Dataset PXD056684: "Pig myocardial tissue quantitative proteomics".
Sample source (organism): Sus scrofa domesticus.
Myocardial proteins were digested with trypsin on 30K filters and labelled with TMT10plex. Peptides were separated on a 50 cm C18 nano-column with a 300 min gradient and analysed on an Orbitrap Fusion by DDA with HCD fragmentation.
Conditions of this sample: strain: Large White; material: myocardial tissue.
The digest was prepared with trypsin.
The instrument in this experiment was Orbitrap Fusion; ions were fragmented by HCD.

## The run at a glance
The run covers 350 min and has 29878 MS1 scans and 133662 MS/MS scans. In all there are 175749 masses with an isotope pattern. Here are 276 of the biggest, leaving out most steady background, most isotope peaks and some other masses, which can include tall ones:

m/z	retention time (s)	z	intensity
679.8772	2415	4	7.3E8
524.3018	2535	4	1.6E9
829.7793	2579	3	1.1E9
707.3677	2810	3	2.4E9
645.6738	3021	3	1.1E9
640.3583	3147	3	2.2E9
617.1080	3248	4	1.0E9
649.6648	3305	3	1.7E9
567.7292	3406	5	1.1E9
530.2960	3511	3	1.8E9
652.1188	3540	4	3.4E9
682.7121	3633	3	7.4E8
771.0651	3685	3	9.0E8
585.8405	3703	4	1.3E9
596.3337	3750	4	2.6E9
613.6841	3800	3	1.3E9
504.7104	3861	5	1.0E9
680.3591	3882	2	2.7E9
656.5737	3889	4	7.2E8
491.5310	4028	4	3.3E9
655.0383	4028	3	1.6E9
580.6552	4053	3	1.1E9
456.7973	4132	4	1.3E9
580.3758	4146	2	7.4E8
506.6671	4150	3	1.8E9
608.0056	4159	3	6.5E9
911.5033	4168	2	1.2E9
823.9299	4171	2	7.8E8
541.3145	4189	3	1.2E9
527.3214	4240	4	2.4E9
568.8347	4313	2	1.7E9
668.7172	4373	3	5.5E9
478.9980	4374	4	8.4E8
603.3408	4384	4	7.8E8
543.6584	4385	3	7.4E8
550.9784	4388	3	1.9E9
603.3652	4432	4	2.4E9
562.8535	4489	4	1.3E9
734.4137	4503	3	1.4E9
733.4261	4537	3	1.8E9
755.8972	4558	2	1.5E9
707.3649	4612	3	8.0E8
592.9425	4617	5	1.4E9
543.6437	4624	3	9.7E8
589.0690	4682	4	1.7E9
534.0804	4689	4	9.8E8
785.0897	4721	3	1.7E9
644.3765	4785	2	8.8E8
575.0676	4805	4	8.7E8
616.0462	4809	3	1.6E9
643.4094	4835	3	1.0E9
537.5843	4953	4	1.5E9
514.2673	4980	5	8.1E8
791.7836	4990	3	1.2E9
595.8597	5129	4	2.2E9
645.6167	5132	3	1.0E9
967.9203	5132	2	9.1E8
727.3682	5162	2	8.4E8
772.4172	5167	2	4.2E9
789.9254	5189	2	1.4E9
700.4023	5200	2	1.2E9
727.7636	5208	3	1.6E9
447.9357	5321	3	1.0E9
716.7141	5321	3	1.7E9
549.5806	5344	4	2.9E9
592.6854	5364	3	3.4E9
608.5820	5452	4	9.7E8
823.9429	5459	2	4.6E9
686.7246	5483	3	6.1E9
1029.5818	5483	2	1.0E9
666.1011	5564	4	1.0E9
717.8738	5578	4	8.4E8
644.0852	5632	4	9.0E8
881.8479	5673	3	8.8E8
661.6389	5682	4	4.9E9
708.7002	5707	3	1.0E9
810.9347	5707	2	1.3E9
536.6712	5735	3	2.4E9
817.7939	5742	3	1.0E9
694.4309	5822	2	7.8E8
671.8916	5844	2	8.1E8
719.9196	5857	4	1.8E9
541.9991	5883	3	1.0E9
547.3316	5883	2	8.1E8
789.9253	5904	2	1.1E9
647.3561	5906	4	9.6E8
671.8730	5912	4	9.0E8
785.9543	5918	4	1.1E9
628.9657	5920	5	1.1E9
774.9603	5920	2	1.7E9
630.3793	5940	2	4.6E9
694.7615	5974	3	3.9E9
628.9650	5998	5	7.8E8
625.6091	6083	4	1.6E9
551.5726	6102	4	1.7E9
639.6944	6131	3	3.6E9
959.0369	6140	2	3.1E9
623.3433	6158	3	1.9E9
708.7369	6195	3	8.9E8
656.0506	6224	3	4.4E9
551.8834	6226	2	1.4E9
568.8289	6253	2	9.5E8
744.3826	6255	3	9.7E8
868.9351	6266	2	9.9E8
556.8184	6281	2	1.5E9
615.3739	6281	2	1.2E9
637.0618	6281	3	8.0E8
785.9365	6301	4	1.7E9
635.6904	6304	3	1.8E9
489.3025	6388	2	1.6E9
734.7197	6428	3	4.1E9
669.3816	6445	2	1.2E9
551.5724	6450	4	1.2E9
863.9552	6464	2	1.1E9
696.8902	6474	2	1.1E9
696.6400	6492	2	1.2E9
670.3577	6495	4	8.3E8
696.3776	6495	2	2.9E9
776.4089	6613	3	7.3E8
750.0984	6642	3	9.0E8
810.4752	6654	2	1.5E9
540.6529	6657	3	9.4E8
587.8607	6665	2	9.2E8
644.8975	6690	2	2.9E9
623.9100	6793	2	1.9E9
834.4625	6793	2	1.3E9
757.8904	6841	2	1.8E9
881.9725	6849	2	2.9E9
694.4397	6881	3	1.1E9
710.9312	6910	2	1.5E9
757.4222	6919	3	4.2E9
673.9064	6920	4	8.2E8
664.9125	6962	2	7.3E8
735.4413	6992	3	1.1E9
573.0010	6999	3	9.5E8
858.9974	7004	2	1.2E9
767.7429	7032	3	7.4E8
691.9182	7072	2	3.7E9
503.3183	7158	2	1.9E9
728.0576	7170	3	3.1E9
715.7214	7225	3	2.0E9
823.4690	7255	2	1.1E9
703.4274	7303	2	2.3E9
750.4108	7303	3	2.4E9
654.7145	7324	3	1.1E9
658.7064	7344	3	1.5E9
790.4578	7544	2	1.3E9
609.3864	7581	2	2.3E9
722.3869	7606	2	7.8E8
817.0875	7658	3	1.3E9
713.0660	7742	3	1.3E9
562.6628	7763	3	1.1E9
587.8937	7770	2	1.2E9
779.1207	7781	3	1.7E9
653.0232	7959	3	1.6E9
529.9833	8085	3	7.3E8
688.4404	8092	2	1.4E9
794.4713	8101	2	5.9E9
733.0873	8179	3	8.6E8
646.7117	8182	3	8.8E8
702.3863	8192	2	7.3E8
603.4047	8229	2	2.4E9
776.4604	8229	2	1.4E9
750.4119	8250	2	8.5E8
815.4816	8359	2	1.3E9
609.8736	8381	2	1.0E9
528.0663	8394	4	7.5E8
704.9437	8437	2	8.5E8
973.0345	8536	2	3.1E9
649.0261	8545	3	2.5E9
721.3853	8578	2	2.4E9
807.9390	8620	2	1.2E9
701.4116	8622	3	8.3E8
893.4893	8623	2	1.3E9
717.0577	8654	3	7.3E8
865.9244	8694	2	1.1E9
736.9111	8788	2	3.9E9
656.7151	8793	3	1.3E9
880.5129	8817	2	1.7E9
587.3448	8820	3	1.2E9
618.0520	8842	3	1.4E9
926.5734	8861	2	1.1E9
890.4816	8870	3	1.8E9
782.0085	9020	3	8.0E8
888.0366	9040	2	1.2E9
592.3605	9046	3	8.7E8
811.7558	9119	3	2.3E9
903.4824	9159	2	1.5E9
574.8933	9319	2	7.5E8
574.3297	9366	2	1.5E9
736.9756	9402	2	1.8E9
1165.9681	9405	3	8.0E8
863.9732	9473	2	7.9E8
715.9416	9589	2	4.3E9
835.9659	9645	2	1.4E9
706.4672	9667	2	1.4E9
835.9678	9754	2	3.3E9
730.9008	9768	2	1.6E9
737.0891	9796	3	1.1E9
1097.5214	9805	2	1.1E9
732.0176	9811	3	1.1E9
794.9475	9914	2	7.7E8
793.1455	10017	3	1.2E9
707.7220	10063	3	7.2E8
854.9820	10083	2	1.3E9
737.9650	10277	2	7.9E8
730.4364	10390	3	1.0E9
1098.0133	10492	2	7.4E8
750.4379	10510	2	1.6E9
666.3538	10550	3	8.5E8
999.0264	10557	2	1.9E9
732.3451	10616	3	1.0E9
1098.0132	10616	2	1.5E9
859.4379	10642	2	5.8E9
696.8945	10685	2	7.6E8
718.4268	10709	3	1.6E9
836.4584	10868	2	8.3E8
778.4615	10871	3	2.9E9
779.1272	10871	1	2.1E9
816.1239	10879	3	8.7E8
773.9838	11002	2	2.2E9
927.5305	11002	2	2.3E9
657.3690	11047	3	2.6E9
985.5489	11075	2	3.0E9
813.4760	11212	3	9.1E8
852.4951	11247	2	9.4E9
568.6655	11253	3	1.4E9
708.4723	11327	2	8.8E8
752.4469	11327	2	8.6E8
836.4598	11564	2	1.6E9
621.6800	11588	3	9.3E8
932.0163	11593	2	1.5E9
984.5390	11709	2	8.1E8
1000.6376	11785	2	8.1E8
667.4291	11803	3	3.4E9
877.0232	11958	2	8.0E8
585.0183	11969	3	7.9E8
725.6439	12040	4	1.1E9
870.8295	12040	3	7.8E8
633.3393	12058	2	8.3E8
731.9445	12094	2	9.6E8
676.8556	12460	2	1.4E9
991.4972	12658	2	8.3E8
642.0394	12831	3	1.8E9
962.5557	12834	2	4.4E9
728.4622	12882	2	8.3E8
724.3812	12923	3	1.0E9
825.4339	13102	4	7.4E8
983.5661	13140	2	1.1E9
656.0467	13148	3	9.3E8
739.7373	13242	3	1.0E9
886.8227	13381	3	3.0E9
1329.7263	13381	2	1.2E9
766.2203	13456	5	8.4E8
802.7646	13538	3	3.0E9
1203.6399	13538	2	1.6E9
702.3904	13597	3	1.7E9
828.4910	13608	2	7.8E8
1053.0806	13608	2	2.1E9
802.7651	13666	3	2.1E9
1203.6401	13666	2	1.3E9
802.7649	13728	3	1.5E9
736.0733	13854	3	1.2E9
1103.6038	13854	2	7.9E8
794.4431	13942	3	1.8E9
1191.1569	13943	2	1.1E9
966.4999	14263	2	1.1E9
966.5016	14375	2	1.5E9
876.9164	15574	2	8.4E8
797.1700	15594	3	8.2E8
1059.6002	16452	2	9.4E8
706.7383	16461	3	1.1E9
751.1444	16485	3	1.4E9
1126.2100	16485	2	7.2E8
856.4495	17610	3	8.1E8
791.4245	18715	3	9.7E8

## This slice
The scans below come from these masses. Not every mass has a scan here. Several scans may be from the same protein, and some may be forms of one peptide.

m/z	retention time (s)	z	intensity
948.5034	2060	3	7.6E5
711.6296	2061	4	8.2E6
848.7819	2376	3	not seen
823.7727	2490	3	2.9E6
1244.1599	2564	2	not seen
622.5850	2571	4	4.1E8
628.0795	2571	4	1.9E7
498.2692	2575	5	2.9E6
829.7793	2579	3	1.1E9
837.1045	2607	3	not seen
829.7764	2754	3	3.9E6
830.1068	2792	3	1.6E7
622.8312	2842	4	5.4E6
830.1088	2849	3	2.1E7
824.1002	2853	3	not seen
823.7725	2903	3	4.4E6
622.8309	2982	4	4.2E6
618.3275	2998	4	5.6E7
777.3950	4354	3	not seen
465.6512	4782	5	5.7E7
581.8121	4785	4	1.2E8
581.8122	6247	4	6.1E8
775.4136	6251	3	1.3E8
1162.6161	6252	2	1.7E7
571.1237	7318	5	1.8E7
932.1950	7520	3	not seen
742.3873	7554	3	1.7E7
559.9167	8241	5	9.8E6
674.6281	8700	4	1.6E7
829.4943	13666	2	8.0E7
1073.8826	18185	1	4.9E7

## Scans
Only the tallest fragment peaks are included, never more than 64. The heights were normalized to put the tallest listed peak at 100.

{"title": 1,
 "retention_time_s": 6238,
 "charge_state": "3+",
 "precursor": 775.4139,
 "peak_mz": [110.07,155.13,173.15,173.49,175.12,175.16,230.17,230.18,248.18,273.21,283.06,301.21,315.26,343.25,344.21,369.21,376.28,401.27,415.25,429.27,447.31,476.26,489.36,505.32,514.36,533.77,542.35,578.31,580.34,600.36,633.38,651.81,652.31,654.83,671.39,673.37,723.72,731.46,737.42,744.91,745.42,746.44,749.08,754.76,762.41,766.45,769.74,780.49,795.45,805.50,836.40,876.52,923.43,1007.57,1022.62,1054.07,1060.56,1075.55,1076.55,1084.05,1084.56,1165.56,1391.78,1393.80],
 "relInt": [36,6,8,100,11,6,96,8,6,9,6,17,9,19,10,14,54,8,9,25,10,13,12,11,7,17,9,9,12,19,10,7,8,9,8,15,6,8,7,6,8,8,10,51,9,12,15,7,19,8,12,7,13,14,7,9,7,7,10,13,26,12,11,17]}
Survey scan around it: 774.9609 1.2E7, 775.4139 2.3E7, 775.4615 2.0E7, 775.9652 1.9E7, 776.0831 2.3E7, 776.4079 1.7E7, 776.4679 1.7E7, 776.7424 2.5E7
Rank 1: (+229.16)-NAYEESLEHLETFK(+229.16)R
Chance of being right: 0.99
Source protein: Myosin-7 (MYH7, P79293)
Fragment matches: 110.07 H immonium; 175.12 y1+; 230.17 tag ion; 344.21 b1+; 415.25 b2+; 578.31 b3+; 580.34 y7++; 651.81 b9++; 652.31 b9++ isotope; 769.74 precursor-NH3+++; 780.49 y4+; 836.40 b5+; 923.43 b6+; 1022.62 y6+; 1165.56 b8+
Probably mixed in: (+229.16)-AQLEFNQIK(+229.16) (2+, m/z 774.96): 376.28 y1+; 429.27 b2+; 489.36 y2+; 542.35 b3+; 671.39 b4+; 731.46 y4+; 1007.57 y6+; 1060.56 b7+

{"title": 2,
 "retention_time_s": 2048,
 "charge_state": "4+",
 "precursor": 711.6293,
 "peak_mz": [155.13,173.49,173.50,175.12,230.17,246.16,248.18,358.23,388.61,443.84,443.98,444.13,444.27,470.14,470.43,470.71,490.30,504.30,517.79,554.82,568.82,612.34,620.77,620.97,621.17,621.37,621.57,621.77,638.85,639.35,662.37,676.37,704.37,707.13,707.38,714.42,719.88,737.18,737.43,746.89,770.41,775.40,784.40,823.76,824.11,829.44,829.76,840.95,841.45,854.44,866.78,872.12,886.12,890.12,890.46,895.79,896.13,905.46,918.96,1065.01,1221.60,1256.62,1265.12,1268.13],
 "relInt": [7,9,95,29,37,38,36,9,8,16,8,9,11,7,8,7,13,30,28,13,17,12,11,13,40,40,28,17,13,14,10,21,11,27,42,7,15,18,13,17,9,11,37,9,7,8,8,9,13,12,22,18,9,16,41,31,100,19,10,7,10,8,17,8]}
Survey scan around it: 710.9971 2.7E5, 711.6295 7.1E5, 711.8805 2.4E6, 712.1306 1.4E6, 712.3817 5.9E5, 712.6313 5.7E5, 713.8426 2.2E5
Rank 1: (+229.16)-QK(+229.16)YEESQSELESSQK(+229.16)EAR
Chance of being right: 0.99
Source protein: Myosin-7 (MYH7, P79293)
Fragment matches: 175.12 y1+; 230.17 tag ion; 246.16 y2+; 358.23 b1+; 504.30 b4++; 517.79 y7++; 568.82 b5++; 612.34 b6++; 638.85 y9++; 639.35 y9++ isotope; 676.37 b7++; 707.13 precursor-H2O++++; 707.38 precursor-NH3++++; 719.88 b8++; 746.89 y11++; 775.40 b9-H2O++; 784.40 b9++; 829.44 y17+++; 840.95 b10++; 841.45 b10++ isotope; 854.44 y13++; 866.78 b16+++; 890.46 b17+++; 905.46 b11++; 918.96 y14++; 1065.01 y16++

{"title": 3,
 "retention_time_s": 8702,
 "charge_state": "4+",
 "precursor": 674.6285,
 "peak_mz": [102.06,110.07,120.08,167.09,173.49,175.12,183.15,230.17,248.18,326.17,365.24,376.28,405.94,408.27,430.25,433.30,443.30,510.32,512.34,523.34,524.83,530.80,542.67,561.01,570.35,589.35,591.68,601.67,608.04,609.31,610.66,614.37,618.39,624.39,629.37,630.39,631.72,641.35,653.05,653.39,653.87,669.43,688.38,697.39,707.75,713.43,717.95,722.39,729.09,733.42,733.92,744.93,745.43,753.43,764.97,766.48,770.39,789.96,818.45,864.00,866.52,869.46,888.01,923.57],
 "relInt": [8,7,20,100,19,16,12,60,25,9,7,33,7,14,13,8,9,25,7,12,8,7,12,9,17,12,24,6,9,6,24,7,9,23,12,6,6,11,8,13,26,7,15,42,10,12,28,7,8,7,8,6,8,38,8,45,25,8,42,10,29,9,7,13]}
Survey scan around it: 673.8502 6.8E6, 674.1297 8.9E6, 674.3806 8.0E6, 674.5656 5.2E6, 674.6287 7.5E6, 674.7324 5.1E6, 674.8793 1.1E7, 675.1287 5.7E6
Rank 1: (+229.16)-LK(+229.16)NAYEESLEH(+57.02)LETFK(+229.16)
Chance of being right: 0.90
Source protein: Myosin-7 (MYH7, P79293)
Fragment matches: 102.06 E immonium; 110.07 H immonium; 120.08 F immonium; 230.17 tag ion; 376.28 y1+; 443.30 b4++; 523.34 y2+; 524.83 b5++; 530.80 y6++; 589.35 b6++; 610.66 b11+++; 624.39 y3+; 653.87 b7++; 688.38 b8-H2O++; 697.39 b8++; 744.93 b9-H2O++; 745.43 b9-H2O++ isotope; 753.43 y4+; 818.45 b10++; 866.52 y5+

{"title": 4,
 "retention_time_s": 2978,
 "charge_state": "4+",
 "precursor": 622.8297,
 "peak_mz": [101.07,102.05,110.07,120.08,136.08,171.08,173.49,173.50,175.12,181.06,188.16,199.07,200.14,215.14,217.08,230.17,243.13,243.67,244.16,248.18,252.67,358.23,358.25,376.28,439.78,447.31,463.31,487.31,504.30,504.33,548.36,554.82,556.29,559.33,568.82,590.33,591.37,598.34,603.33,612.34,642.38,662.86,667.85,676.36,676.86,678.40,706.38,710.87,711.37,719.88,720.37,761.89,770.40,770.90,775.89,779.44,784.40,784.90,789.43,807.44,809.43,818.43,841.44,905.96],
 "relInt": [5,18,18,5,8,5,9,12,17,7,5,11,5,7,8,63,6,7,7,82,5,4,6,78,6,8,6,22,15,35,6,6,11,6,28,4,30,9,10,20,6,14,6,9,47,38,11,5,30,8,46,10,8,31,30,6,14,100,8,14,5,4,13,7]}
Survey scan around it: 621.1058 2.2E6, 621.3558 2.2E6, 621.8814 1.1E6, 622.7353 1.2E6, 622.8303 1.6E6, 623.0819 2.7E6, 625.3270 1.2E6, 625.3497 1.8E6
Against scan 2, the neutral mass is about 355.20 Da lighter. Shared peaks include scan 2's b1+, b4++, b5++ and b6++.
Rank 1: (+229.16)-QK(+229.16)YEESQ(+0.98)SELESSQK(+229.16)
Chance of being right: 0.95
Source protein: Myosin-7 (MYH7, P79293)
Fragment matches: 101.07 Q immonium; 102.05 E immonium; 136.08 Y immonium; 199.07 int(ES-H2O); 215.14 int(EL-CO); 217.08 int(ES); 230.17 tag ion; 243.13 int(EL); 244.16 y2-NH3++; 252.67 y2++; 358.23 b1+; 358.25 b2++; 376.28 y1+; 439.78 b3++; 487.31 y2-NH3+; 504.30 b4++; 504.33 y2+; 568.82 b5++; 591.37 y3+; 603.33 b6-H2O++; 612.34 b6++; 667.85 b7-H2O++; 676.86 b7++; 678.40 y4+; 711.37 b8-H2O++; 720.37 b8++; 775.89 b9-H2O++; 784.90 b9++; 789.43 y5-H2O+; 807.44 y5+; 841.44 b10++; 905.96 b11++

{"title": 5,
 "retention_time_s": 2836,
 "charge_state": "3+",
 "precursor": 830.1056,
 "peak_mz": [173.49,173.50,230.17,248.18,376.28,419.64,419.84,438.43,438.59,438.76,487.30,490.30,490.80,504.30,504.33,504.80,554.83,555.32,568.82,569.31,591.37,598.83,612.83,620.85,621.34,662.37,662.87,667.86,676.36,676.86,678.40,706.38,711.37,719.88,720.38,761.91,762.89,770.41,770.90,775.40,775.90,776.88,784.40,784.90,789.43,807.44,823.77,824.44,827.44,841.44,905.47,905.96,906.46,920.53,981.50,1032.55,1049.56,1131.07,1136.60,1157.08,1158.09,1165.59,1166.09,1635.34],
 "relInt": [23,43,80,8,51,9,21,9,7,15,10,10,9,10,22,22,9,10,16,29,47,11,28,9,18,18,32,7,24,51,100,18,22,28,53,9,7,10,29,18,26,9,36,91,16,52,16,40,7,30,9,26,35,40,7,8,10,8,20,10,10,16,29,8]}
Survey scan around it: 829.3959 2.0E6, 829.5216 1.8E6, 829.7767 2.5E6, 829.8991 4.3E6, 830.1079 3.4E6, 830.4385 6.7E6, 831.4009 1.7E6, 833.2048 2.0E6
Same neutral mass as scan 4, in a different charge state, but 2 min earlier. A modification may sit on another residue here, which would move the fragments between the two sites. The peaks in common include scan 4's b9++, b10++, b11++, y1+, y2+, y3+, y4+ and y5+.
Rank 1: (+229.16)-Q(+0.98)K(+229.16)YEESQSELESSQK(+229.16)
Chance of being right: 0.95
Source protein: Myosin-7 (MYH7, P79293)
Fragment matches: 230.17 tag ion; 376.28 y1+; 487.30 y2-NH3+; 504.33 y2+; 504.80 b4++; 569.31 b5++; 591.37 y3+; 612.83 b6++; 667.86 b7-H2O++; 676.86 b7++; 678.40 y4+; 711.37 b8-H2O++; 720.38 b8++; 775.90 b9-H2O++; 784.90 b9++; 789.43 y5-H2O+; 807.44 y5+; 824.44 precursor-NH3+++; 841.44 b10++; 905.96 b11++; 906.46 b11++ isotope; 920.53 y6+; 1032.55 y7-NH3+; 1049.56 y7+; 1136.60 y8+

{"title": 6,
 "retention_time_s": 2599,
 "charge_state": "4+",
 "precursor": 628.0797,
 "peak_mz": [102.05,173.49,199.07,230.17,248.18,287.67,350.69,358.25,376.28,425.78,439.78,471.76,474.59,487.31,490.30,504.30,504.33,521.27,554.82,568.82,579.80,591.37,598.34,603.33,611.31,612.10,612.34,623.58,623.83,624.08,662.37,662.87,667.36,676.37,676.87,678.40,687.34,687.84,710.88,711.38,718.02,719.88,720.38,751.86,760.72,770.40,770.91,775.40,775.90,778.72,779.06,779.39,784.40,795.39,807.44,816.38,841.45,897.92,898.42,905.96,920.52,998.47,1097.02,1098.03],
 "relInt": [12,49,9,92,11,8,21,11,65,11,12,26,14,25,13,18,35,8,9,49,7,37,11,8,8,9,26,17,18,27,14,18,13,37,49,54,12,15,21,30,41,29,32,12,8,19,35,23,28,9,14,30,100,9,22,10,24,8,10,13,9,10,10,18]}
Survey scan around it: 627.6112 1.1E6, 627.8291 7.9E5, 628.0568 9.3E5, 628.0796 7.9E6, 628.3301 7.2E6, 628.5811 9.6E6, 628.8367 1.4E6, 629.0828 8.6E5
Relative to scan 5, this peptide measures about 20.99 Da heavier. Shared peaks include scan 5's y1+, y2+, y3+ and y4+.
Rank 1: (+229.16)-QK(+229.16)YEESQSELESSQK(+229.16), carrying a sodium ion in place of a proton (+21.982 Da) at an undetermined site
Chance of being right: 0.90
Source protein: Myosin-7 (MYH7, P79293)
Fragment matches: 102.05 E immonium; 230.17 tag ion; 287.67 y3-NH3++; 358.25 b2++; 376.28 y1+; 439.78 b3++; 471.76 y6++; 487.31 y2-NH3+; 504.30 b4++; 504.33 y2+; 568.82 b5++; 579.80 y8++; 591.37 y3+; 603.33 b6-H2O++; 612.34 b6++; 623.58 precursor-H2O++++; 623.83 precursor-NH3++++; 624.08 precursor-NH3++++ isotope; 667.36 b7-H2O++; 676.37 b7++; 676.87 b7++ isotope; 678.40 y4+; 687.34 y10++; 687.84 y10++ isotope; 710.88 b8-H2O++; 711.38 b8-H2O++ isotope; 718.02 y14+++; 719.88 b8++; 720.38 b8++ isotope; 751.86 y11++; 775.40 b9-H2O++; 775.90 b9-H2O++ isotope; 784.40 b9++; 816.38 y12++; 897.92 y13++; 898.42 y13++ isotope

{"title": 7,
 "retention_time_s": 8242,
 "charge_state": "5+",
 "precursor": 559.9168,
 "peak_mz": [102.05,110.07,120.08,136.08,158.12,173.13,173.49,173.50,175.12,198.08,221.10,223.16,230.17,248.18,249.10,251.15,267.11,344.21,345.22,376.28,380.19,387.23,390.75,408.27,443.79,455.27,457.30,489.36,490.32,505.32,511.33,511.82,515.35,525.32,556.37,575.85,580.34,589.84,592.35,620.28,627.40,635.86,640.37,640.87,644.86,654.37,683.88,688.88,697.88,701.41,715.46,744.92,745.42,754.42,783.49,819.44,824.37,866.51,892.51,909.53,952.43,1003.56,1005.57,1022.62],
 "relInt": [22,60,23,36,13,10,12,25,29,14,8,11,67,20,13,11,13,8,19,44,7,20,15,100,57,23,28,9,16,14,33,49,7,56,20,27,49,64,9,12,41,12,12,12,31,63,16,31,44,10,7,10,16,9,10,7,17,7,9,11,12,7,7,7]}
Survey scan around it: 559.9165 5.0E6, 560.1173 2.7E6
Relative to scan 1, this peptide measures about 471.33 Da heavier. The peaks in common include that scan's y1+, y6+ and y7++.
Rank 1: (+229.16)-LK(+229.16)N(+0.98)AYEESLEHLETFK(+229.16)R
Chance of being right: 0.95
Source protein: Myosin-7 (MYH7, P79293)
Fragment matches: 102.05 E immonium; 110.07 H immonium; 120.08 F immonium; 136.08 Y immonium; 175.12 y1+; 223.16 int(HL-CO); 230.17 tag ion; 249.10 int(EH-H2O); 251.15 int(HL); 267.11 int(EH); 380.19 int(LEH); 387.23 y7+++; 390.75 y4++; 408.27 b3++; 443.79 b4++; 455.27 y5++; 511.82 y6++; 515.35 y2-NH3+; 525.32 b5++; 580.34 y7++; 589.84 b6++; 635.86 y8-H2O++; 644.86 y8++; 654.37 b7++; 688.88 b8-H2O++; 697.88 b8++; 701.41 y9++; 744.92 y10++; 745.42 b9-H2O++; 754.42 b9++; 892.51 y5-NH3+; 909.53 y5+; 1022.62 y6+

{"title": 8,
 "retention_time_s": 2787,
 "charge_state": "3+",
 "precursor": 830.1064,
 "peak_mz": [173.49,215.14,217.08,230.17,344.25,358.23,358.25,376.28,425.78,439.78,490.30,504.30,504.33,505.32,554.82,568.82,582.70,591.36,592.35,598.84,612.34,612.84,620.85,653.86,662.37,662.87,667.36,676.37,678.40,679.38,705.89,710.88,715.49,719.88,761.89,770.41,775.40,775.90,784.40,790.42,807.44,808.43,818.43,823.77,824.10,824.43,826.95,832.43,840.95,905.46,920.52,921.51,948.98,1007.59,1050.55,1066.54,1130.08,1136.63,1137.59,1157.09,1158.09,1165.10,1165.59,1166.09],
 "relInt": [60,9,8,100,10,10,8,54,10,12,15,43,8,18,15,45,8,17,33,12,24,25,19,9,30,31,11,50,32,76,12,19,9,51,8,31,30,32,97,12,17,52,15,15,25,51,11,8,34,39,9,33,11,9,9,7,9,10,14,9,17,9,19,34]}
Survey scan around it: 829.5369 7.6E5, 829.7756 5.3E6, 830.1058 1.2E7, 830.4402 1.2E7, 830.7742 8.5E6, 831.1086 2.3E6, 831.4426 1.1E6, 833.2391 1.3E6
The same neutral mass as scan 4, in a different charge state, but 3 min earlier. A modification may sit on another residue here, which would move the fragments between the two sites. Recurring here: that scan's b1+, b2++, b3++, b4++, b5++, b6++ and y1+.
Rank 1: (+229.16)-QK(+229.16)YEESQSELESSQ(+0.98)K(+229.16)
Chance of being right: 0.99
Source protein: Myosin-7 (MYH7, P79293)
Fragment matches: 217.08 int(ES); 230.17 tag ion; 358.23 b1+; 358.25 b2++; 376.28 y1+; 439.78 b3++; 504.30 b4++; 505.32 y2+; 568.82 b5++; 592.35 y3+; 612.34 b6++; 612.84 b6++ isotope; 667.36 b7-H2O++; 676.37 b7++; 679.38 y4+; 710.88 b8-H2O++; 715.49 b2+; 719.88 b8++; 775.40 b9-H2O++; 775.90 b9-NH3++; 784.40 b9++; 790.42 y5-H2O+; 808.43 y5+; 824.10 precursor-H2O+++; 824.43 precursor-NH3+++; 832.43 b10-NH3++; 840.95 b10++; 905.46 b11++; 921.51 y6+; 948.98 b12++; 1007.59 b4+; 1050.55 y7+; 1136.63 b5+; 1137.59 y8+

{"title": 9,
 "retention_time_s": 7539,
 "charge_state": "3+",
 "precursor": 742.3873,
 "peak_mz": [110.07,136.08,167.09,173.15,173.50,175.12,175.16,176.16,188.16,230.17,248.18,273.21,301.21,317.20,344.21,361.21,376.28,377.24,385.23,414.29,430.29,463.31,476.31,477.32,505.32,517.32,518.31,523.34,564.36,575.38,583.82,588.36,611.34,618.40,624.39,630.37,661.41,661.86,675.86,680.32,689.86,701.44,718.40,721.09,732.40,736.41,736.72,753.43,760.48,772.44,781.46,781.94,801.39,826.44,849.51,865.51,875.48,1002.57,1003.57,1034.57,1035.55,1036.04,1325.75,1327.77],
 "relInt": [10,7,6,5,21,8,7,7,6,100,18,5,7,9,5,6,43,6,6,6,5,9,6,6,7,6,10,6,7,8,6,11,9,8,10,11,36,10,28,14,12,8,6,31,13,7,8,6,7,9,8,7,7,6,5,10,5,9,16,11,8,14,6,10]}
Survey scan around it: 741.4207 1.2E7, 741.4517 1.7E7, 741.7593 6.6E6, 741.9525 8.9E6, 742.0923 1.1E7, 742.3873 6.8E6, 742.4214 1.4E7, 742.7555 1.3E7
Rank 1: (+229.16)-NAYEESLEH(+57.02)LETFK(+229.16)
Chance of being right: 0.25
Next best: (+229.16)-NAYEE(+57.02)SLEHLETFK(+229.16) [0.15]; (+229.16)-NAYE(+57.02)ESLEHLETFK(+229.16) [0.15]; (+229.16)-NAYEESLE(+57.02)HLETFK(+229.16) [0.15]; another sequence or form [0.30]
Source protein: Myosin-7 (MYH7, P79293), if the peptide is right
Fragment matches for the leading candidate: 110.07 H immonium; 136.08 Y immonium; 230.17 tag ion; 344.21 b1+; 376.28 y1+; 523.34 y2+; 624.39 y3+; 680.32 b9++; 736.41 y4-NH3+; 736.72 precursor-NH3+++; 753.43 y4+; 801.39 b11++

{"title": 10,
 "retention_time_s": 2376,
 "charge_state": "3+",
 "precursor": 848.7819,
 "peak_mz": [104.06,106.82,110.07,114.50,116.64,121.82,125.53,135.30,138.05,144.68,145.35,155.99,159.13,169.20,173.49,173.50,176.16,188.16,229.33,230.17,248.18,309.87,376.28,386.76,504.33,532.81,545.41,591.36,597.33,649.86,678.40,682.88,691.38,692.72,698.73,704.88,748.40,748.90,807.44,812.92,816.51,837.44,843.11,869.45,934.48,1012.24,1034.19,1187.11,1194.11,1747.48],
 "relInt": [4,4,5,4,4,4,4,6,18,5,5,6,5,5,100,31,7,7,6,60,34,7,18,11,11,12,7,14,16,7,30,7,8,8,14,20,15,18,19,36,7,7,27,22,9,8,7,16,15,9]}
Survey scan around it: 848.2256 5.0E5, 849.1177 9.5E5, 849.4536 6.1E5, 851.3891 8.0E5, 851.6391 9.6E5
Against scan 6, the neutral mass is about 35.03 Da heavier. The peaks in common include that scan's y1+, y2+, y3+ and y4+.
Rank 1: (+229.16)-QK(+229.16)YE(+57.02)ESQSELESSQK(+229.16)
Chance of being right: 0.60
Next best: another sequence or form [0.40]
Source protein: Myosin-7 (MYH7, P79293), if the peptide is right
Fragment matches: 230.17 tag ion; 376.28 y1+; 504.33 y2+; 532.81 b4++; 591.36 y3+; 597.33 b5++; 678.40 y4+; 704.88 b7++; 748.40 b8++; 748.90 b8++ isotope; 807.44 y5+; 812.92 b9++; 843.11 precursor-NH3+++; 869.45 b10++

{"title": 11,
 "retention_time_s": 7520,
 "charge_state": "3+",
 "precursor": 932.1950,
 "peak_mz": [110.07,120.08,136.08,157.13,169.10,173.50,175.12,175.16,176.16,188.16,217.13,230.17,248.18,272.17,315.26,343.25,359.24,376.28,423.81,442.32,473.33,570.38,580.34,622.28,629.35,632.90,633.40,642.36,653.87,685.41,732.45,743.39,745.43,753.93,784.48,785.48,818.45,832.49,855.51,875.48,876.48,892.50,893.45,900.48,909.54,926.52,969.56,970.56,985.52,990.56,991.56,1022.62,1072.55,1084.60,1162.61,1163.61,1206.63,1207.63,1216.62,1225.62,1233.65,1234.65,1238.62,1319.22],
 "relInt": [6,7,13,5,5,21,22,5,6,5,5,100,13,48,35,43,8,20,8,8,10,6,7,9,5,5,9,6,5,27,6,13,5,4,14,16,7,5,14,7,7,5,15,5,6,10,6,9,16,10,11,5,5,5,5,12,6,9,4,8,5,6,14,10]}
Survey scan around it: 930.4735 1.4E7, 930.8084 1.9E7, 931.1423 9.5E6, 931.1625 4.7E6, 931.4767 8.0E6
Compared with scan 7, the neutral mass is about 0.98 Da lighter. Shared peaks include scan 7's y1+, y5+, y6+ and y7++. Shifted by that mass, divided by the ion's charge: scan 7's b7++ to 653.87, b9++ to 753.93.
Rank 1: (+229.16)-LK(+229.16)NAYEESLEHLETFK(+229.16)R
Chance of being right: 0.90
Source protein: Myosin-7 (MYH7, P79293)
Fragment matches: 110.07 H immonium; 120.08 F immonium; 136.08 Y immonium; 175.12 y1+; 230.17 tag ion; 315.26 a1+; 343.25 b1+; 580.34 y7++; 653.87 b7++; 745.43 b9-NH3++; 753.93 b9++; 818.45 b10++; 892.50 y5-NH3+; 909.54 y5+; 926.52 precursor-NH3+++; 1022.62 y6+

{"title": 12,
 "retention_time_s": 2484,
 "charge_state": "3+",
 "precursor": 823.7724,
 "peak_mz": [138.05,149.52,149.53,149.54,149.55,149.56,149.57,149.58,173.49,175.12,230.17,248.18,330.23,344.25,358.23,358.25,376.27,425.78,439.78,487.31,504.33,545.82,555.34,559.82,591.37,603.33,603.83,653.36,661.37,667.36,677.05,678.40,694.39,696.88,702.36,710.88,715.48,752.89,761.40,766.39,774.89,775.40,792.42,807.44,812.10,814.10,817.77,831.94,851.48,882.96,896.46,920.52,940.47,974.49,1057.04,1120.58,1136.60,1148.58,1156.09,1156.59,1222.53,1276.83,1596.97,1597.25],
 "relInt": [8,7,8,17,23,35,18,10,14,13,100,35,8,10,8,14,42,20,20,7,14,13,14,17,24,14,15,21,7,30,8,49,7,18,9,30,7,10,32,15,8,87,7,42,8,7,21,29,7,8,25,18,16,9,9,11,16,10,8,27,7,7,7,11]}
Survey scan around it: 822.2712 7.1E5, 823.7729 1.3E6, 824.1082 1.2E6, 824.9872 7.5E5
Rank 1: (+229.16)-QK(+229.16)YE(-18.01)ESQSELESSQK(+229.16)
Chance of being right: 0.45
Next best: (+229.16)-QK(+229.16)YEE(-18.01)SQSELESSQK(+229.16) [0.45]
Source protein: Myosin-7 (MYH7, P79293)
Fragment matches for the leading candidate: 230.17 tag ion; 330.23 a1+; 358.23 b1+; 358.25 b2++; 376.27 y1+; 439.78 b3++; 487.31 y2-NH3+; 504.33 y2+; 559.82 b5++; 591.37 y3+; 603.33 b6++; 603.83 b6++ isotope; 661.37 y4-NH3+; 667.36 b7++; 678.40 y4+; 702.36 b8-NH3++; 710.88 b8++; 715.48 b2+; 761.40 int(K(+229.16)YE(-18.01)E); 766.39 b9-H2O++; 775.40 b9++; 807.44 y5+; 817.77 precursor-H2O+++; 831.94 b10++; 896.46 b11++; 920.52 y6+; 974.49 b13-H2O++; 1136.60 y8+

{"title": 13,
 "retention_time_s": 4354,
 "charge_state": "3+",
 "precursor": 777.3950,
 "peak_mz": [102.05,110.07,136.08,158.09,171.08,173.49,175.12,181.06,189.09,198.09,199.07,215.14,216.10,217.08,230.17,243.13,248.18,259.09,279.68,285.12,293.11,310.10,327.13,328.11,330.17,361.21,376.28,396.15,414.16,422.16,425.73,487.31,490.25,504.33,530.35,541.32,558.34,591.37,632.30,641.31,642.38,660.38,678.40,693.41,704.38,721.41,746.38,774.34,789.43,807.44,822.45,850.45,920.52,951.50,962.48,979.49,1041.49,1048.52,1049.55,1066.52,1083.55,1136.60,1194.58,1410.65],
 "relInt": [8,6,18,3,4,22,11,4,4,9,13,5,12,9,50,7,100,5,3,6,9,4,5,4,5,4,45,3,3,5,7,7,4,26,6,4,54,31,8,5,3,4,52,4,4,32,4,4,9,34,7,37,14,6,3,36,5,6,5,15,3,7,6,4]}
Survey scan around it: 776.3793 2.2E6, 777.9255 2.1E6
Relative to scan 4, the neutral mass is about 158.13 Da lighter. The peaks in common include that scan's y1+, y2+, y3+, y4+ and y5+. Shifted by that mass, divided by the ion's charge: scan 4's b8++ to 641.31.
Rank 1: (+229.16)-QK(+72.02)YEESQSELESSQK(+229.16)
Chance of being right: 0.75
Next best: another sequence or form [0.25]
Source protein: Myosin-7 (MYH7, P79293), if the peptide is right
Fragment matches: 102.05 E immonium; 136.08 Y immonium; 189.09 int(ES-CO); 198.09 int(SQ-H2O); 199.07 int(ES-H2O); 215.14 int(EL-CO); 216.10 int(SQ); 217.08 int(ES); 230.17 tag ion; 243.13 int(EL); 259.09 int(EE); 279.68 b2++; 293.11 int(YE); 330.17 int(SEL); 361.21 b3++; 376.28 y1+; 422.16 int(YEE); 425.73 b4++; 487.31 y2-NH3+; 490.25 b5++; 504.33 y2+; 530.35 a2+; 541.32 b2-NH3+; 558.34 b2+; 591.37 y3+; 632.30 b8-H2O++; 641.31 b8++; 660.38 y4-H2O+; 678.40 y4+; 693.41 a3+; 704.38 b3-NH3+; 721.41 b3+; 789.43 y5-H2O+; 807.44 y5+; 822.45 a4+; 850.45 b4+; 920.52 y6+; 951.50 a5+; 979.49 b5+; 1048.52 b6-H2O+; 1066.52 b6+; 1136.60 y8+; 1194.58 b7+; 1410.65 b9+

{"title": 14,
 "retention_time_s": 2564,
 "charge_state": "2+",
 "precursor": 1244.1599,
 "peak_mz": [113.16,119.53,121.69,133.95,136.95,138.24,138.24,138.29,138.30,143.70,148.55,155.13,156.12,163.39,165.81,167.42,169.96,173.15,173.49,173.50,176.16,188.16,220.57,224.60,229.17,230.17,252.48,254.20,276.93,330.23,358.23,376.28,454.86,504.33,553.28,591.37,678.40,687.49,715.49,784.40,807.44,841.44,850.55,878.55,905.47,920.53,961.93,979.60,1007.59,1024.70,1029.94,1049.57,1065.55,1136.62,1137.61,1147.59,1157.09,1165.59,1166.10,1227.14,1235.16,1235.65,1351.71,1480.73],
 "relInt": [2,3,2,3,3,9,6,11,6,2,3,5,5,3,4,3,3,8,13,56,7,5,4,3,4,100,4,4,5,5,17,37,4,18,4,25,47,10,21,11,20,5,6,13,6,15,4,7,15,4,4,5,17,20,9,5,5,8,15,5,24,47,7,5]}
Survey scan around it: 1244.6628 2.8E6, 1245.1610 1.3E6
Against scan 4, the neutral mass is about 0.98 Da lighter. Shared peaks include scan 4's b1+, y1+, y2+, y3+, y4+ and y5+. Moved by the same mass, divided by the ion's charge: that scan's b9++ to 784.40, b11++ to 905.47.
Rank 1: (+229.16)-QK(+229.16)YEESQSELESSQK(+229.16)
Chance of being right: 0.99
Source protein: Myosin-7 (MYH7, P79293)
Fragment matches: 230.17 tag ion; 330.23 a1+; 358.23 b1+; 376.28 y1+; 504.33 y2+; 591.37 y3+; 678.40 y4+; 687.49 a2+; 715.49 b2+; 784.40 b9++; 807.44 y5+; 850.55 a3+; 878.55 b3+; 905.47 b11++; 920.53 y6+; 979.60 a4+; 1007.59 b4+; 1049.57 y7+; 1065.55 y14++; 1235.16 precursor-H2O++; 1235.65 precursor-NH3++; 1480.73 y11+

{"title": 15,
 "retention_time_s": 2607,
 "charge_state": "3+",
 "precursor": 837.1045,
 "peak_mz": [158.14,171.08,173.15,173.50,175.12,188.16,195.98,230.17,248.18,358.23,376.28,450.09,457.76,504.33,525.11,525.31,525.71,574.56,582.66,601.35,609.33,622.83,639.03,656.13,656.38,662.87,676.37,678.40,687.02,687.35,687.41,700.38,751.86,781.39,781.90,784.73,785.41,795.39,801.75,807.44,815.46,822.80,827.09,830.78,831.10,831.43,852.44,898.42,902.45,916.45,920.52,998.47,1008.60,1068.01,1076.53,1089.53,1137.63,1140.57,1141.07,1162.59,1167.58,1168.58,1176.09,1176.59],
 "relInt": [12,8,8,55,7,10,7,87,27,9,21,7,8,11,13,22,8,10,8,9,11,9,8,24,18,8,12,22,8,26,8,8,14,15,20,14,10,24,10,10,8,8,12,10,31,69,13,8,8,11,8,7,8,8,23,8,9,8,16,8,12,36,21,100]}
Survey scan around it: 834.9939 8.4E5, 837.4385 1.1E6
Same neutral mass as scan 6, in a different charge state and at about the same time. A modification may sit on another residue here, which would move the fragments between the two sites. Shared peaks include scan 6's b7++, y1+, y2+, y4+, y10++ and y11++.
Rank 1: (+229.16)-QK(+229.16)YEESQSELESSQK(+229.16) plus a sodium ion in place of a proton (+21.982 Da), site not determined
Chance of being right: 0.90
Source protein: Myosin-7 (MYH7, P79293)
Fragment matches: 230.17 tag ion; 358.23 b1+; 376.28 y1+; 504.33 y2+; 676.37 b7++; 678.40 y4+; 687.35 y10++; 751.86 y11++; 795.39 b9++; 807.44 y5+; 831.10 precursor-H2O+++; 831.43 precursor-NH3+++; 916.45 b11++; 920.52 y6+; 1140.57 y8-H2O+

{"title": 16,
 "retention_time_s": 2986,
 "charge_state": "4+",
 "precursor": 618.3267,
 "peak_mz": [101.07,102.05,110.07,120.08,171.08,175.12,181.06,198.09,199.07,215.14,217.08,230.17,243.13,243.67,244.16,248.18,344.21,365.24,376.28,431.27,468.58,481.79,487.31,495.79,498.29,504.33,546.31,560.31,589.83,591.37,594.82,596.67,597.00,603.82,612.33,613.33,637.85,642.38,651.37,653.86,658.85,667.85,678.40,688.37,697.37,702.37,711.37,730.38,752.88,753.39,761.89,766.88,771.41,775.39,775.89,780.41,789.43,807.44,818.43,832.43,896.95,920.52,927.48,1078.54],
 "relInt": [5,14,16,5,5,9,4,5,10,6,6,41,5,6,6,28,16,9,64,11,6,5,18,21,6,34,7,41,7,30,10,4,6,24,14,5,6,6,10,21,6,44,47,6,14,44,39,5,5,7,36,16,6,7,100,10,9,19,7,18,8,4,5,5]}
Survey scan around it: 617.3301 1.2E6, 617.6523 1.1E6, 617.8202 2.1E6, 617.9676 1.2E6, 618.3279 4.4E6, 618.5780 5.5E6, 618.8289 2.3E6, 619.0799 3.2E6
Compared with scan 14, this peptide measures about 17.03 Da lighter. The peaks in common include that scan's y1+, y2+, y3+, y4+, y5+ and y6+. Moved by the same mass, divided by the ion's charge: scan 14's b9++ to 775.89, b11++ to 896.95.
Rank 1: (+229.16)-Q(-17.03)K(+229.16)YEESQSELESSQK(+229.16)
Chance of being right: 0.70
Next best: another sequence or form [0.30]
Source protein: Myosin-7 (MYH7, P79293), if the peptide is right
Fragment matches: 101.07 Q immonium; 102.05 E immonium; 199.07 int(ES-H2O); 215.14 int(EL-CO); 217.08 int(ES); 230.17 tag ion; 243.13 int(EL); 244.16 y2-NH3++; 376.28 y1+; 431.27 b3++; 487.31 y2-NH3+; 495.79 b4++; 504.33 y2+; 560.31 b5++; 591.37 y3+; 594.82 b6-H2O++; 603.82 b6++; 658.85 b7-H2O++; 667.85 b7++; 678.40 y4+; 702.37 b8-H2O++; 711.37 b8++; 766.88 b9-H2O++; 775.89 b9++; 789.43 y5-H2O+; 807.44 y5+; 832.43 b10++; 896.95 b11++; 920.52 y6+

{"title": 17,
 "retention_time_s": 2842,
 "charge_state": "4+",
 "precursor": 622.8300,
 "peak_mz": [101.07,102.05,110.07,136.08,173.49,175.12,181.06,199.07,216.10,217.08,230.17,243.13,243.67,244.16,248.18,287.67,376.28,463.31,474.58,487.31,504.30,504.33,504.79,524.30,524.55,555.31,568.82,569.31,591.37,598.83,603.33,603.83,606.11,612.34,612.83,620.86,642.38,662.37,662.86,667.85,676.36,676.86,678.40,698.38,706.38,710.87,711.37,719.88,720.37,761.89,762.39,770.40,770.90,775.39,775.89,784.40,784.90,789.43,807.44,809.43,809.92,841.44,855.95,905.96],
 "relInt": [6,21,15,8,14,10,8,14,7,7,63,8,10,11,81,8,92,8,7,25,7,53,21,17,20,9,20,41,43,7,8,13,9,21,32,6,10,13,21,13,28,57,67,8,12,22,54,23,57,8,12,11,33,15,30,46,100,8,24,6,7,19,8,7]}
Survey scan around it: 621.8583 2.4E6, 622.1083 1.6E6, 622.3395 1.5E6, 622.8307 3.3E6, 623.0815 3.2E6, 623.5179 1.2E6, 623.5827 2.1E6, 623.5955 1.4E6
The same precursor as scan 4, but 2 min earlier. A modification may sit on another residue here, which would move the fragments between the two sites. Shared peaks include scan 4's b9++, b10++, b11++, y1+, y2+, y3+, y4+ and y5+.
Rank 1: (+229.16)-Q(+0.98)K(+229.16)YEESQSELESSQK(+229.16)
Chance of being right: 0.75
Next best: (+229.16)-QK(+229.16)YEESQ(+0.98)SELESSQK(+229.16) [0.20]
Source protein: Myosin-7 (MYH7, P79293)
Fragment matches for the leading candidate: 101.07 Q immonium; 102.05 E immonium; 136.08 Y immonium; 199.07 int(ES-H2O); 216.10 int(SQ); 217.08 int(ES); 230.17 tag ion; 243.13 int(EL); 244.16 y2-NH3++; 287.67 y3-NH3++; 376.28 y1+; 487.31 y2-NH3+; 504.33 y2+; 504.79 b4++; 569.31 b5++; 591.37 y3+; 603.83 b6-H2O++; 612.83 b6++; 667.85 b7-H2O++; 676.86 b7++; 678.40 y4+; 711.37 b8-H2O++; 720.37 b8++; 775.89 b9-H2O++; 784.90 b9++; 789.43 y5-H2O+; 807.44 y5+; 841.44 b10++; 905.96 b11++

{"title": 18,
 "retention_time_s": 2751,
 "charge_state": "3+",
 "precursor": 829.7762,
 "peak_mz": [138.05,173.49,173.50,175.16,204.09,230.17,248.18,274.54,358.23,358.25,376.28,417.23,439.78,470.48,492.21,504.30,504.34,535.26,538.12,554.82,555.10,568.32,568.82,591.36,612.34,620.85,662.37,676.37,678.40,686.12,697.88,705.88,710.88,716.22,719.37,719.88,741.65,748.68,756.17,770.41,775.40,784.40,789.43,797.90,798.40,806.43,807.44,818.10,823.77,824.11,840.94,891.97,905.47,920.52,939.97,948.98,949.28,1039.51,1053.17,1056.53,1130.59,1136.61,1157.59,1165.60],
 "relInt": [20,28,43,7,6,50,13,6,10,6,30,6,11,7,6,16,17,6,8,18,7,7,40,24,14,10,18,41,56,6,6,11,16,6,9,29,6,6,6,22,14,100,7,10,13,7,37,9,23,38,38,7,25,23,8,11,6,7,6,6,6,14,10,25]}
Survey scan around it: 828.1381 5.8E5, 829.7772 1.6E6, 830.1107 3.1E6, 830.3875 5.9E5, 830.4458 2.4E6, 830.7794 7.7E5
The same neutral mass as scan 14, at another charge, but 3 min later. The peaks in common include scan 14's b9++, b11++, y1+, y2+, y3+, y4+, y5+ and y6+.
Rank 1: (+229.16)-QK(+229.16)YEESQSELESSQK(+229.16)
Chance of being right: 0.99
Source protein: Myosin-7 (MYH7, P79293)
Fragment matches: 230.17 tag ion; 358.23 b1+; 358.25 b2++; 376.28 y1+; 439.78 b3++; 504.30 b4++; 504.34 y2+; 568.82 b5++; 591.36 y3+; 612.34 b6++; 676.37 b7++; 678.40 y4+; 710.88 b8-H2O++; 719.88 b8++; 775.40 b9-H2O++; 784.40 b9++; 789.43 y5-H2O+; 807.44 y5+; 823.77 precursor-H2O+++; 824.11 precursor-NH3+++; 840.94 b10++; 905.47 b11++; 920.52 y6+; 939.97 b12-H2O++; 948.98 b12++; 1056.53 b14++; 1136.61 y8+

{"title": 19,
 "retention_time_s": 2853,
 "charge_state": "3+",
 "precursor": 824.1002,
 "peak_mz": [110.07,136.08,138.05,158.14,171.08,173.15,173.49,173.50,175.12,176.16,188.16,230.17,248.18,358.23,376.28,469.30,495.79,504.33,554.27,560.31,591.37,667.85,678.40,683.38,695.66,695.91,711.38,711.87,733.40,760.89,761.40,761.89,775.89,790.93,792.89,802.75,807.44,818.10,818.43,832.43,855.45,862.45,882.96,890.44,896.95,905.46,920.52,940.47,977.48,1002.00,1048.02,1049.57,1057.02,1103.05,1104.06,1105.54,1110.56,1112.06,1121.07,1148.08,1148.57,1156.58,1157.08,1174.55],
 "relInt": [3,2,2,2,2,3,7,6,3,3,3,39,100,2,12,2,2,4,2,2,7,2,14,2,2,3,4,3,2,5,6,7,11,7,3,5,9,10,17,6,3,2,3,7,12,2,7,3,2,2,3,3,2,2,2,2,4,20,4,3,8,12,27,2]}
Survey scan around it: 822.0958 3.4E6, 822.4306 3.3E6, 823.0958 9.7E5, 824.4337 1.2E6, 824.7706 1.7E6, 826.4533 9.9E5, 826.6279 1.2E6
Rank 1: not identified

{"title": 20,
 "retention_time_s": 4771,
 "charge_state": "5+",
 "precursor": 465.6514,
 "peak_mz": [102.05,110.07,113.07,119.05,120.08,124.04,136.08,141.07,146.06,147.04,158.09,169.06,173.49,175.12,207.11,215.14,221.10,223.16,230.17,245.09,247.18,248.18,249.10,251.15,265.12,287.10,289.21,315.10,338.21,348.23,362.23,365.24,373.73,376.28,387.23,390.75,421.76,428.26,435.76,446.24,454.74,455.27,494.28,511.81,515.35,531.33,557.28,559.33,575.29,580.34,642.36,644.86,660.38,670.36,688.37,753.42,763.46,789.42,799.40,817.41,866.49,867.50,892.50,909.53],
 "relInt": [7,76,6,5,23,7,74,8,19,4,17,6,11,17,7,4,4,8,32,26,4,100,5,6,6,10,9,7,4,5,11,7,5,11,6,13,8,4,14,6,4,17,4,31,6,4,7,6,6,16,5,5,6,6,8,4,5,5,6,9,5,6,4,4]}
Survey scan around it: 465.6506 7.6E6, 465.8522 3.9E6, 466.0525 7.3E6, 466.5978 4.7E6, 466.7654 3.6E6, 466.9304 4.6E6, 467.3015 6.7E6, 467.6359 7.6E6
Compared with scan 11, this peptide measures about 470.34 Da lighter. Recurring here: scan 11's y1+, y5+ and y7++.
Rank 1: (+229.16)-NAYEESLEHLETFK(+229.16)R
Chance of being right: 0.90
Source protein: Myosin-7 (MYH7, P79293)
Fragment matches: 102.05 E immonium; 110.07 H immonium; 120.08 F immonium; 136.08 Y immonium; 158.09 y1-NH3+; 175.12 y1+; 223.16 int(HL-CO); 230.17 tag ion; 251.15 int(HL); 387.23 y7+++; 390.75 y4++; 455.27 y5++; 511.81 y6++; 515.35 y2-NH3+; 580.34 y7++; 644.86 y8++; 763.46 y4-NH3+; 892.50 y5-NH3+; 909.53 y5+

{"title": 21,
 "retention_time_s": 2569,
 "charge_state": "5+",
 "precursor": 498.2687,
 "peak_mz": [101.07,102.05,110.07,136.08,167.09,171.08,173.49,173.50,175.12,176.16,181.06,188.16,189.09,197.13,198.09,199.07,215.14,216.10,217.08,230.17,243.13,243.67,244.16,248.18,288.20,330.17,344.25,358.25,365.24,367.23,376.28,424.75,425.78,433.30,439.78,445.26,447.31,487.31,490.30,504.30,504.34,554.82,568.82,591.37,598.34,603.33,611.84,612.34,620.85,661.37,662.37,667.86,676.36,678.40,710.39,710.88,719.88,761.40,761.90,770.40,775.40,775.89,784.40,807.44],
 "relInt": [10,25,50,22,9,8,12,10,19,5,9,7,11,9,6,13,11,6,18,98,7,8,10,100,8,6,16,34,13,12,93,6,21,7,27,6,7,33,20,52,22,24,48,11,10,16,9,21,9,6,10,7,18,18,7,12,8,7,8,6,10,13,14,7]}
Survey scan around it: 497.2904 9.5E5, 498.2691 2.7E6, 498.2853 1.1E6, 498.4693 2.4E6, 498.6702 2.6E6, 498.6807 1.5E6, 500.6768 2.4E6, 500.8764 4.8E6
Same neutral mass as scan 18, in a different charge state, but 3 min earlier. The peaks in common include that scan's b7++, b8++, b9++, y1+, y2+, y3+, y4+ and y5+.
Rank 1: (+229.16)-QK(+229.16)YEESQSELESSQK(+229.16)
Chance of being right: 0.99
Source protein: Myosin-7 (MYH7, P79293)
Fragment matches: 101.07 Q immonium; 102.05 E immonium; 136.08 Y immonium; 189.09 int(ES-CO); 198.09 int(SQ-H2O); 199.07 int(ES-H2O); 215.14 int(EL-CO); 216.10 int(SQ); 217.08 int(ES); 230.17 tag ion; 243.13 int(EL); 244.16 y2-NH3++; 330.17 int(SEL); 358.25 b2++; 376.28 y1+; 439.78 b3++; 487.31 y2-NH3+; 504.30 b4++; 504.34 y2+; 568.82 b5++; 591.37 y3+; 603.33 b6-H2O++; 612.34 b6++; 661.37 y4-NH3+; 676.36 b7++; 678.40 y4+; 710.88 b8-H2O++; 719.88 b8++; 775.40 b9-H2O++; 775.89 b9-NH3++; 784.40 b9++; 807.44 y5+

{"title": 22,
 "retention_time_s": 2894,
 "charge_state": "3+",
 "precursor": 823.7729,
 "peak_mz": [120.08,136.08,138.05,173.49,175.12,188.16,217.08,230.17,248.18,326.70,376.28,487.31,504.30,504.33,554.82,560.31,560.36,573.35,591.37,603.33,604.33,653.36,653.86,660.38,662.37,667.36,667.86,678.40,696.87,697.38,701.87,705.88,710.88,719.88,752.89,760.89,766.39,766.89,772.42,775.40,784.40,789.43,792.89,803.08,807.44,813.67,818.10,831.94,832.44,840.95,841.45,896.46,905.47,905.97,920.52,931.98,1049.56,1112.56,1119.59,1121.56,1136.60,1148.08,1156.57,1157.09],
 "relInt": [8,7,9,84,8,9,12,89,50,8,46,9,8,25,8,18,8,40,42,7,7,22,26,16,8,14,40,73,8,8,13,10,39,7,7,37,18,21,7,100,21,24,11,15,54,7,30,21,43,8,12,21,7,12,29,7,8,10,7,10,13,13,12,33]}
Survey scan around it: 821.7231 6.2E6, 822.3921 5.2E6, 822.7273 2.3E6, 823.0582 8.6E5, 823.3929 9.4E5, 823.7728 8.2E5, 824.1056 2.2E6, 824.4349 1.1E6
Relative to scan 14, the neutral mass is about 18.01 Da lighter. The peaks in common include scan 14's y1+, y2+, y3+, y4+, y5+, y6+ and y7+. Shifted by that mass, divided by the ion's charge: that scan's b9++ to 775.40, b11++ to 896.46.
Rank 1: (+229.16)-QK(+229.16)YEE(-18.01)SQSELESSQK(+229.16)
Chance of being right: 0.60
Next best: (+229.16)-QK(+229.16)YEES(-18.01)QSELESSQK(+229.16) [0.15]; (+229.16)-QK(+229.16)YE(-18.01)ESQSELESSQK(+229.16) [0.10]
Source protein: Myosin-7 (MYH7, P79293)
Fragment matches for the leading candidate: 136.08 Y immonium; 217.08 int(SE); 230.17 tag ion; 376.28 y1+; 487.31 y2-NH3+; 504.30 b4++; 504.33 y2+; 573.35 y3-H2O+; 591.37 y3+; 603.33 b6++; 660.38 y4-H2O+; 667.36 b7++; 678.40 y4+; 701.87 b8-H2O++; 710.88 b8++; 766.39 b9-H2O++; 766.89 b9-NH3++; 775.40 b9++; 789.43 y5-H2O+; 807.44 y5+; 818.10 precursor-NH3+++; 831.94 b10++; 896.46 b11++; 920.52 y6+; 1049.56 y7+; 1136.60 y8+

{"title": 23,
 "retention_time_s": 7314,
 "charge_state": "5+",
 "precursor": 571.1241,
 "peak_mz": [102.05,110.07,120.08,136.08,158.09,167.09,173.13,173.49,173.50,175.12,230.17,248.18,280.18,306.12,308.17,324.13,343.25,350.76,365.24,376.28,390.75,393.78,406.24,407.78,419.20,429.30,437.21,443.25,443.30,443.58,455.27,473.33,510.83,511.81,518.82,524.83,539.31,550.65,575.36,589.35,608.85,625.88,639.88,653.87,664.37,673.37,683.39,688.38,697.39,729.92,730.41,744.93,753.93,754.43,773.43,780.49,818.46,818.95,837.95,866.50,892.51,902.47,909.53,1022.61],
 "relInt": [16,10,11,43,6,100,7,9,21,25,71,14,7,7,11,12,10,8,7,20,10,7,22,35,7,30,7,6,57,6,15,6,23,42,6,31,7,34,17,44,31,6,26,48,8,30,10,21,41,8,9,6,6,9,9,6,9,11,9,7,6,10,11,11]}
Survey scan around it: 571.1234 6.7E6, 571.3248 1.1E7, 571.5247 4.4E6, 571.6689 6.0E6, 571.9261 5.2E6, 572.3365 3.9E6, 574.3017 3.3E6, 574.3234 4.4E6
Relative to scan 11, the neutral mass is about 57.02 Da heavier. The peaks in common include that scan's b1+, b7++, b9++, b10++, y1+, y5+ and y6+. Moved by the same mass, divided by the ion's charge: scan 11's y7++ to 608.85.
Rank 1: (+229.16)-LK(+229.16)NAYEESLEH(+57.02)LETFK(+229.16)R
Chance of being right: 0.90
Source protein: Myosin-7 (MYH7, P79293)
Fragment matches: 102.05 E immonium; 110.07 H immonium; 120.08 F immonium; 136.08 Y immonium; 158.09 y1-NH3+; 175.12 y1+; 230.17 tag ion; 280.18 int(H(+57.02)L-CO); 306.12 int(EH(+57.02)-H2O); 308.17 int(H(+57.02)L); 324.13 int(EH(+57.02)); 343.25 b1+; 350.76 b2++; 390.75 y4++; 406.24 y7+++; 407.78 b3++; 419.20 int(LEH(+57.02)-H2O); 437.21 int(LEH(+57.02)); 443.30 b4++; 455.27 y5++; 511.81 y6++; 524.83 b5++; 589.35 b6++; 608.85 y7++; 653.87 b7++; 664.37 y8-H2O++; 673.37 y8++; 688.38 b8-H2O++; 697.39 b8++; 729.92 y9++; 730.41 y9++ isotope; 744.93 b9-H2O++; 753.93 b9++; 754.43 b9++ isotope; 773.43 y10++; 780.49 y4+; 818.46 b10++; 818.95 b10++ isotope; 837.95 y11++; 892.51 y5-NH3+; 902.47 y12++; 909.53 y5+; 1022.61 y6+

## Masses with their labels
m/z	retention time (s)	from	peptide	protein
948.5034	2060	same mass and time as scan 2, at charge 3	(+229.16)-QK(+229.16)YEESQSELESSQK(+229.16)EAR	MYH7
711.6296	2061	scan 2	(+229.16)-QK(+229.16)YEESQSELESSQK(+229.16)EAR	MYH7
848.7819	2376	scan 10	(+229.16)-QK(+229.16)YE(+57.02)ESQSELESSQK(+229.16) (uncertain)	MYH7, if the peptide is right
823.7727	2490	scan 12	(+229.16)-QK(+229.16)YE(-18.01)ESQSELESSQK(+229.16) (site uncertain)	MYH7
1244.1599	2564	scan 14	(+229.16)-QK(+229.16)YEESQSELESSQK(+229.16)	MYH7
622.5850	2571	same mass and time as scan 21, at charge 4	(+229.16)-QK(+229.16)YEESQSELESSQK(+229.16)	MYH7
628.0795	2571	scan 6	(+229.16)-QK(+229.16)YEESQSELESSQK(+229.16) plus a sodium ion in place of a proton (+21.982 Da), site not determined	MYH7
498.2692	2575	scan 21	(+229.16)-QK(+229.16)YEESQSELESSQK(+229.16)	MYH7
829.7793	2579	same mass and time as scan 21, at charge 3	(+229.16)-QK(+229.16)YEESQSELESSQK(+229.16)	MYH7
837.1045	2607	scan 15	(+229.16)-QK(+229.16)YEESQSELESSQK(+229.16) and a sodium ion in place of a proton (+21.982 Da), position not fixed by the fragments	MYH7
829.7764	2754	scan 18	(+229.16)-QK(+229.16)YEESQSELESSQK(+229.16)	MYH7
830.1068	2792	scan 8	(+229.16)-QK(+229.16)YEESQSELESSQ(+0.98)K(+229.16)	MYH7
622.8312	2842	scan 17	(+229.16)-Q(+0.98)K(+229.16)YEESQSELESSQK(+229.16) (site uncertain)	MYH7
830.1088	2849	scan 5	(+229.16)-Q(+0.98)K(+229.16)YEESQSELESSQK(+229.16)	MYH7
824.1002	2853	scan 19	unlabelled	-
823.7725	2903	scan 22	(+229.16)-QK(+229.16)YEE(-18.01)SQSELESSQK(+229.16) (site uncertain)	MYH7
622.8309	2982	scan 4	(+229.16)-QK(+229.16)YEESQ(+0.98)SELESSQK(+229.16)	MYH7
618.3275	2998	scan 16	(+229.16)-Q(-17.03)K(+229.16)YEESQSELESSQK(+229.16) (uncertain)	MYH7, if the peptide is right
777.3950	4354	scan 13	(+229.16)-QK(+72.02)YEESQSELESSQK(+229.16) (uncertain)	MYH7, if the peptide is right
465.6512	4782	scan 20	(+229.16)-NAYEESLEHLETFK(+229.16)R	MYH7
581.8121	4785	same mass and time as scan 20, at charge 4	(+229.16)-NAYEESLEHLETFK(+229.16)R	MYH7
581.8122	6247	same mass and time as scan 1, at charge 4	(+229.16)-NAYEESLEHLETFK(+229.16)R	MYH7
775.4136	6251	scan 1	(+229.16)-NAYEESLEHLETFK(+229.16)R	MYH7
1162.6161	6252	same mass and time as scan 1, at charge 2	(+229.16)-NAYEESLEHLETFK(+229.16)R	MYH7
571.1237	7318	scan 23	(+229.16)-LK(+229.16)NAYEESLEH(+57.02)LETFK(+229.16)R	MYH7
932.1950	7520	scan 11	(+229.16)-LK(+229.16)NAYEESLEHLETFK(+229.16)R	MYH7
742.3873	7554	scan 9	(+229.16)-NAYEESLEH(+57.02)LETFK(+229.16) (only a guess)	MYH7, if the peptide is right
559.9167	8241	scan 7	(+229.16)-LK(+229.16)N(+0.98)AYEESLEHLETFK(+229.16)R	MYH7
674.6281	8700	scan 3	(+229.16)-LK(+229.16)NAYEESLEH(+57.02)LETFK(+229.16)	MYH7
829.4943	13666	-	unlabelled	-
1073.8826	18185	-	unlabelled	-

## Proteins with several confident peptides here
- Scans 1, 2, 3, 4, 5, 6, 7, 8, 11, 12, 14, 15, 17, 18, 20, 21, 22 and 23: 5 peptides of Myosin-7 (MYH7, P79293). These scans cover residues 1458-1475 and 1484-1500 of its 1935 residues. Scans 9, 10, 13 and 16 may belong here too.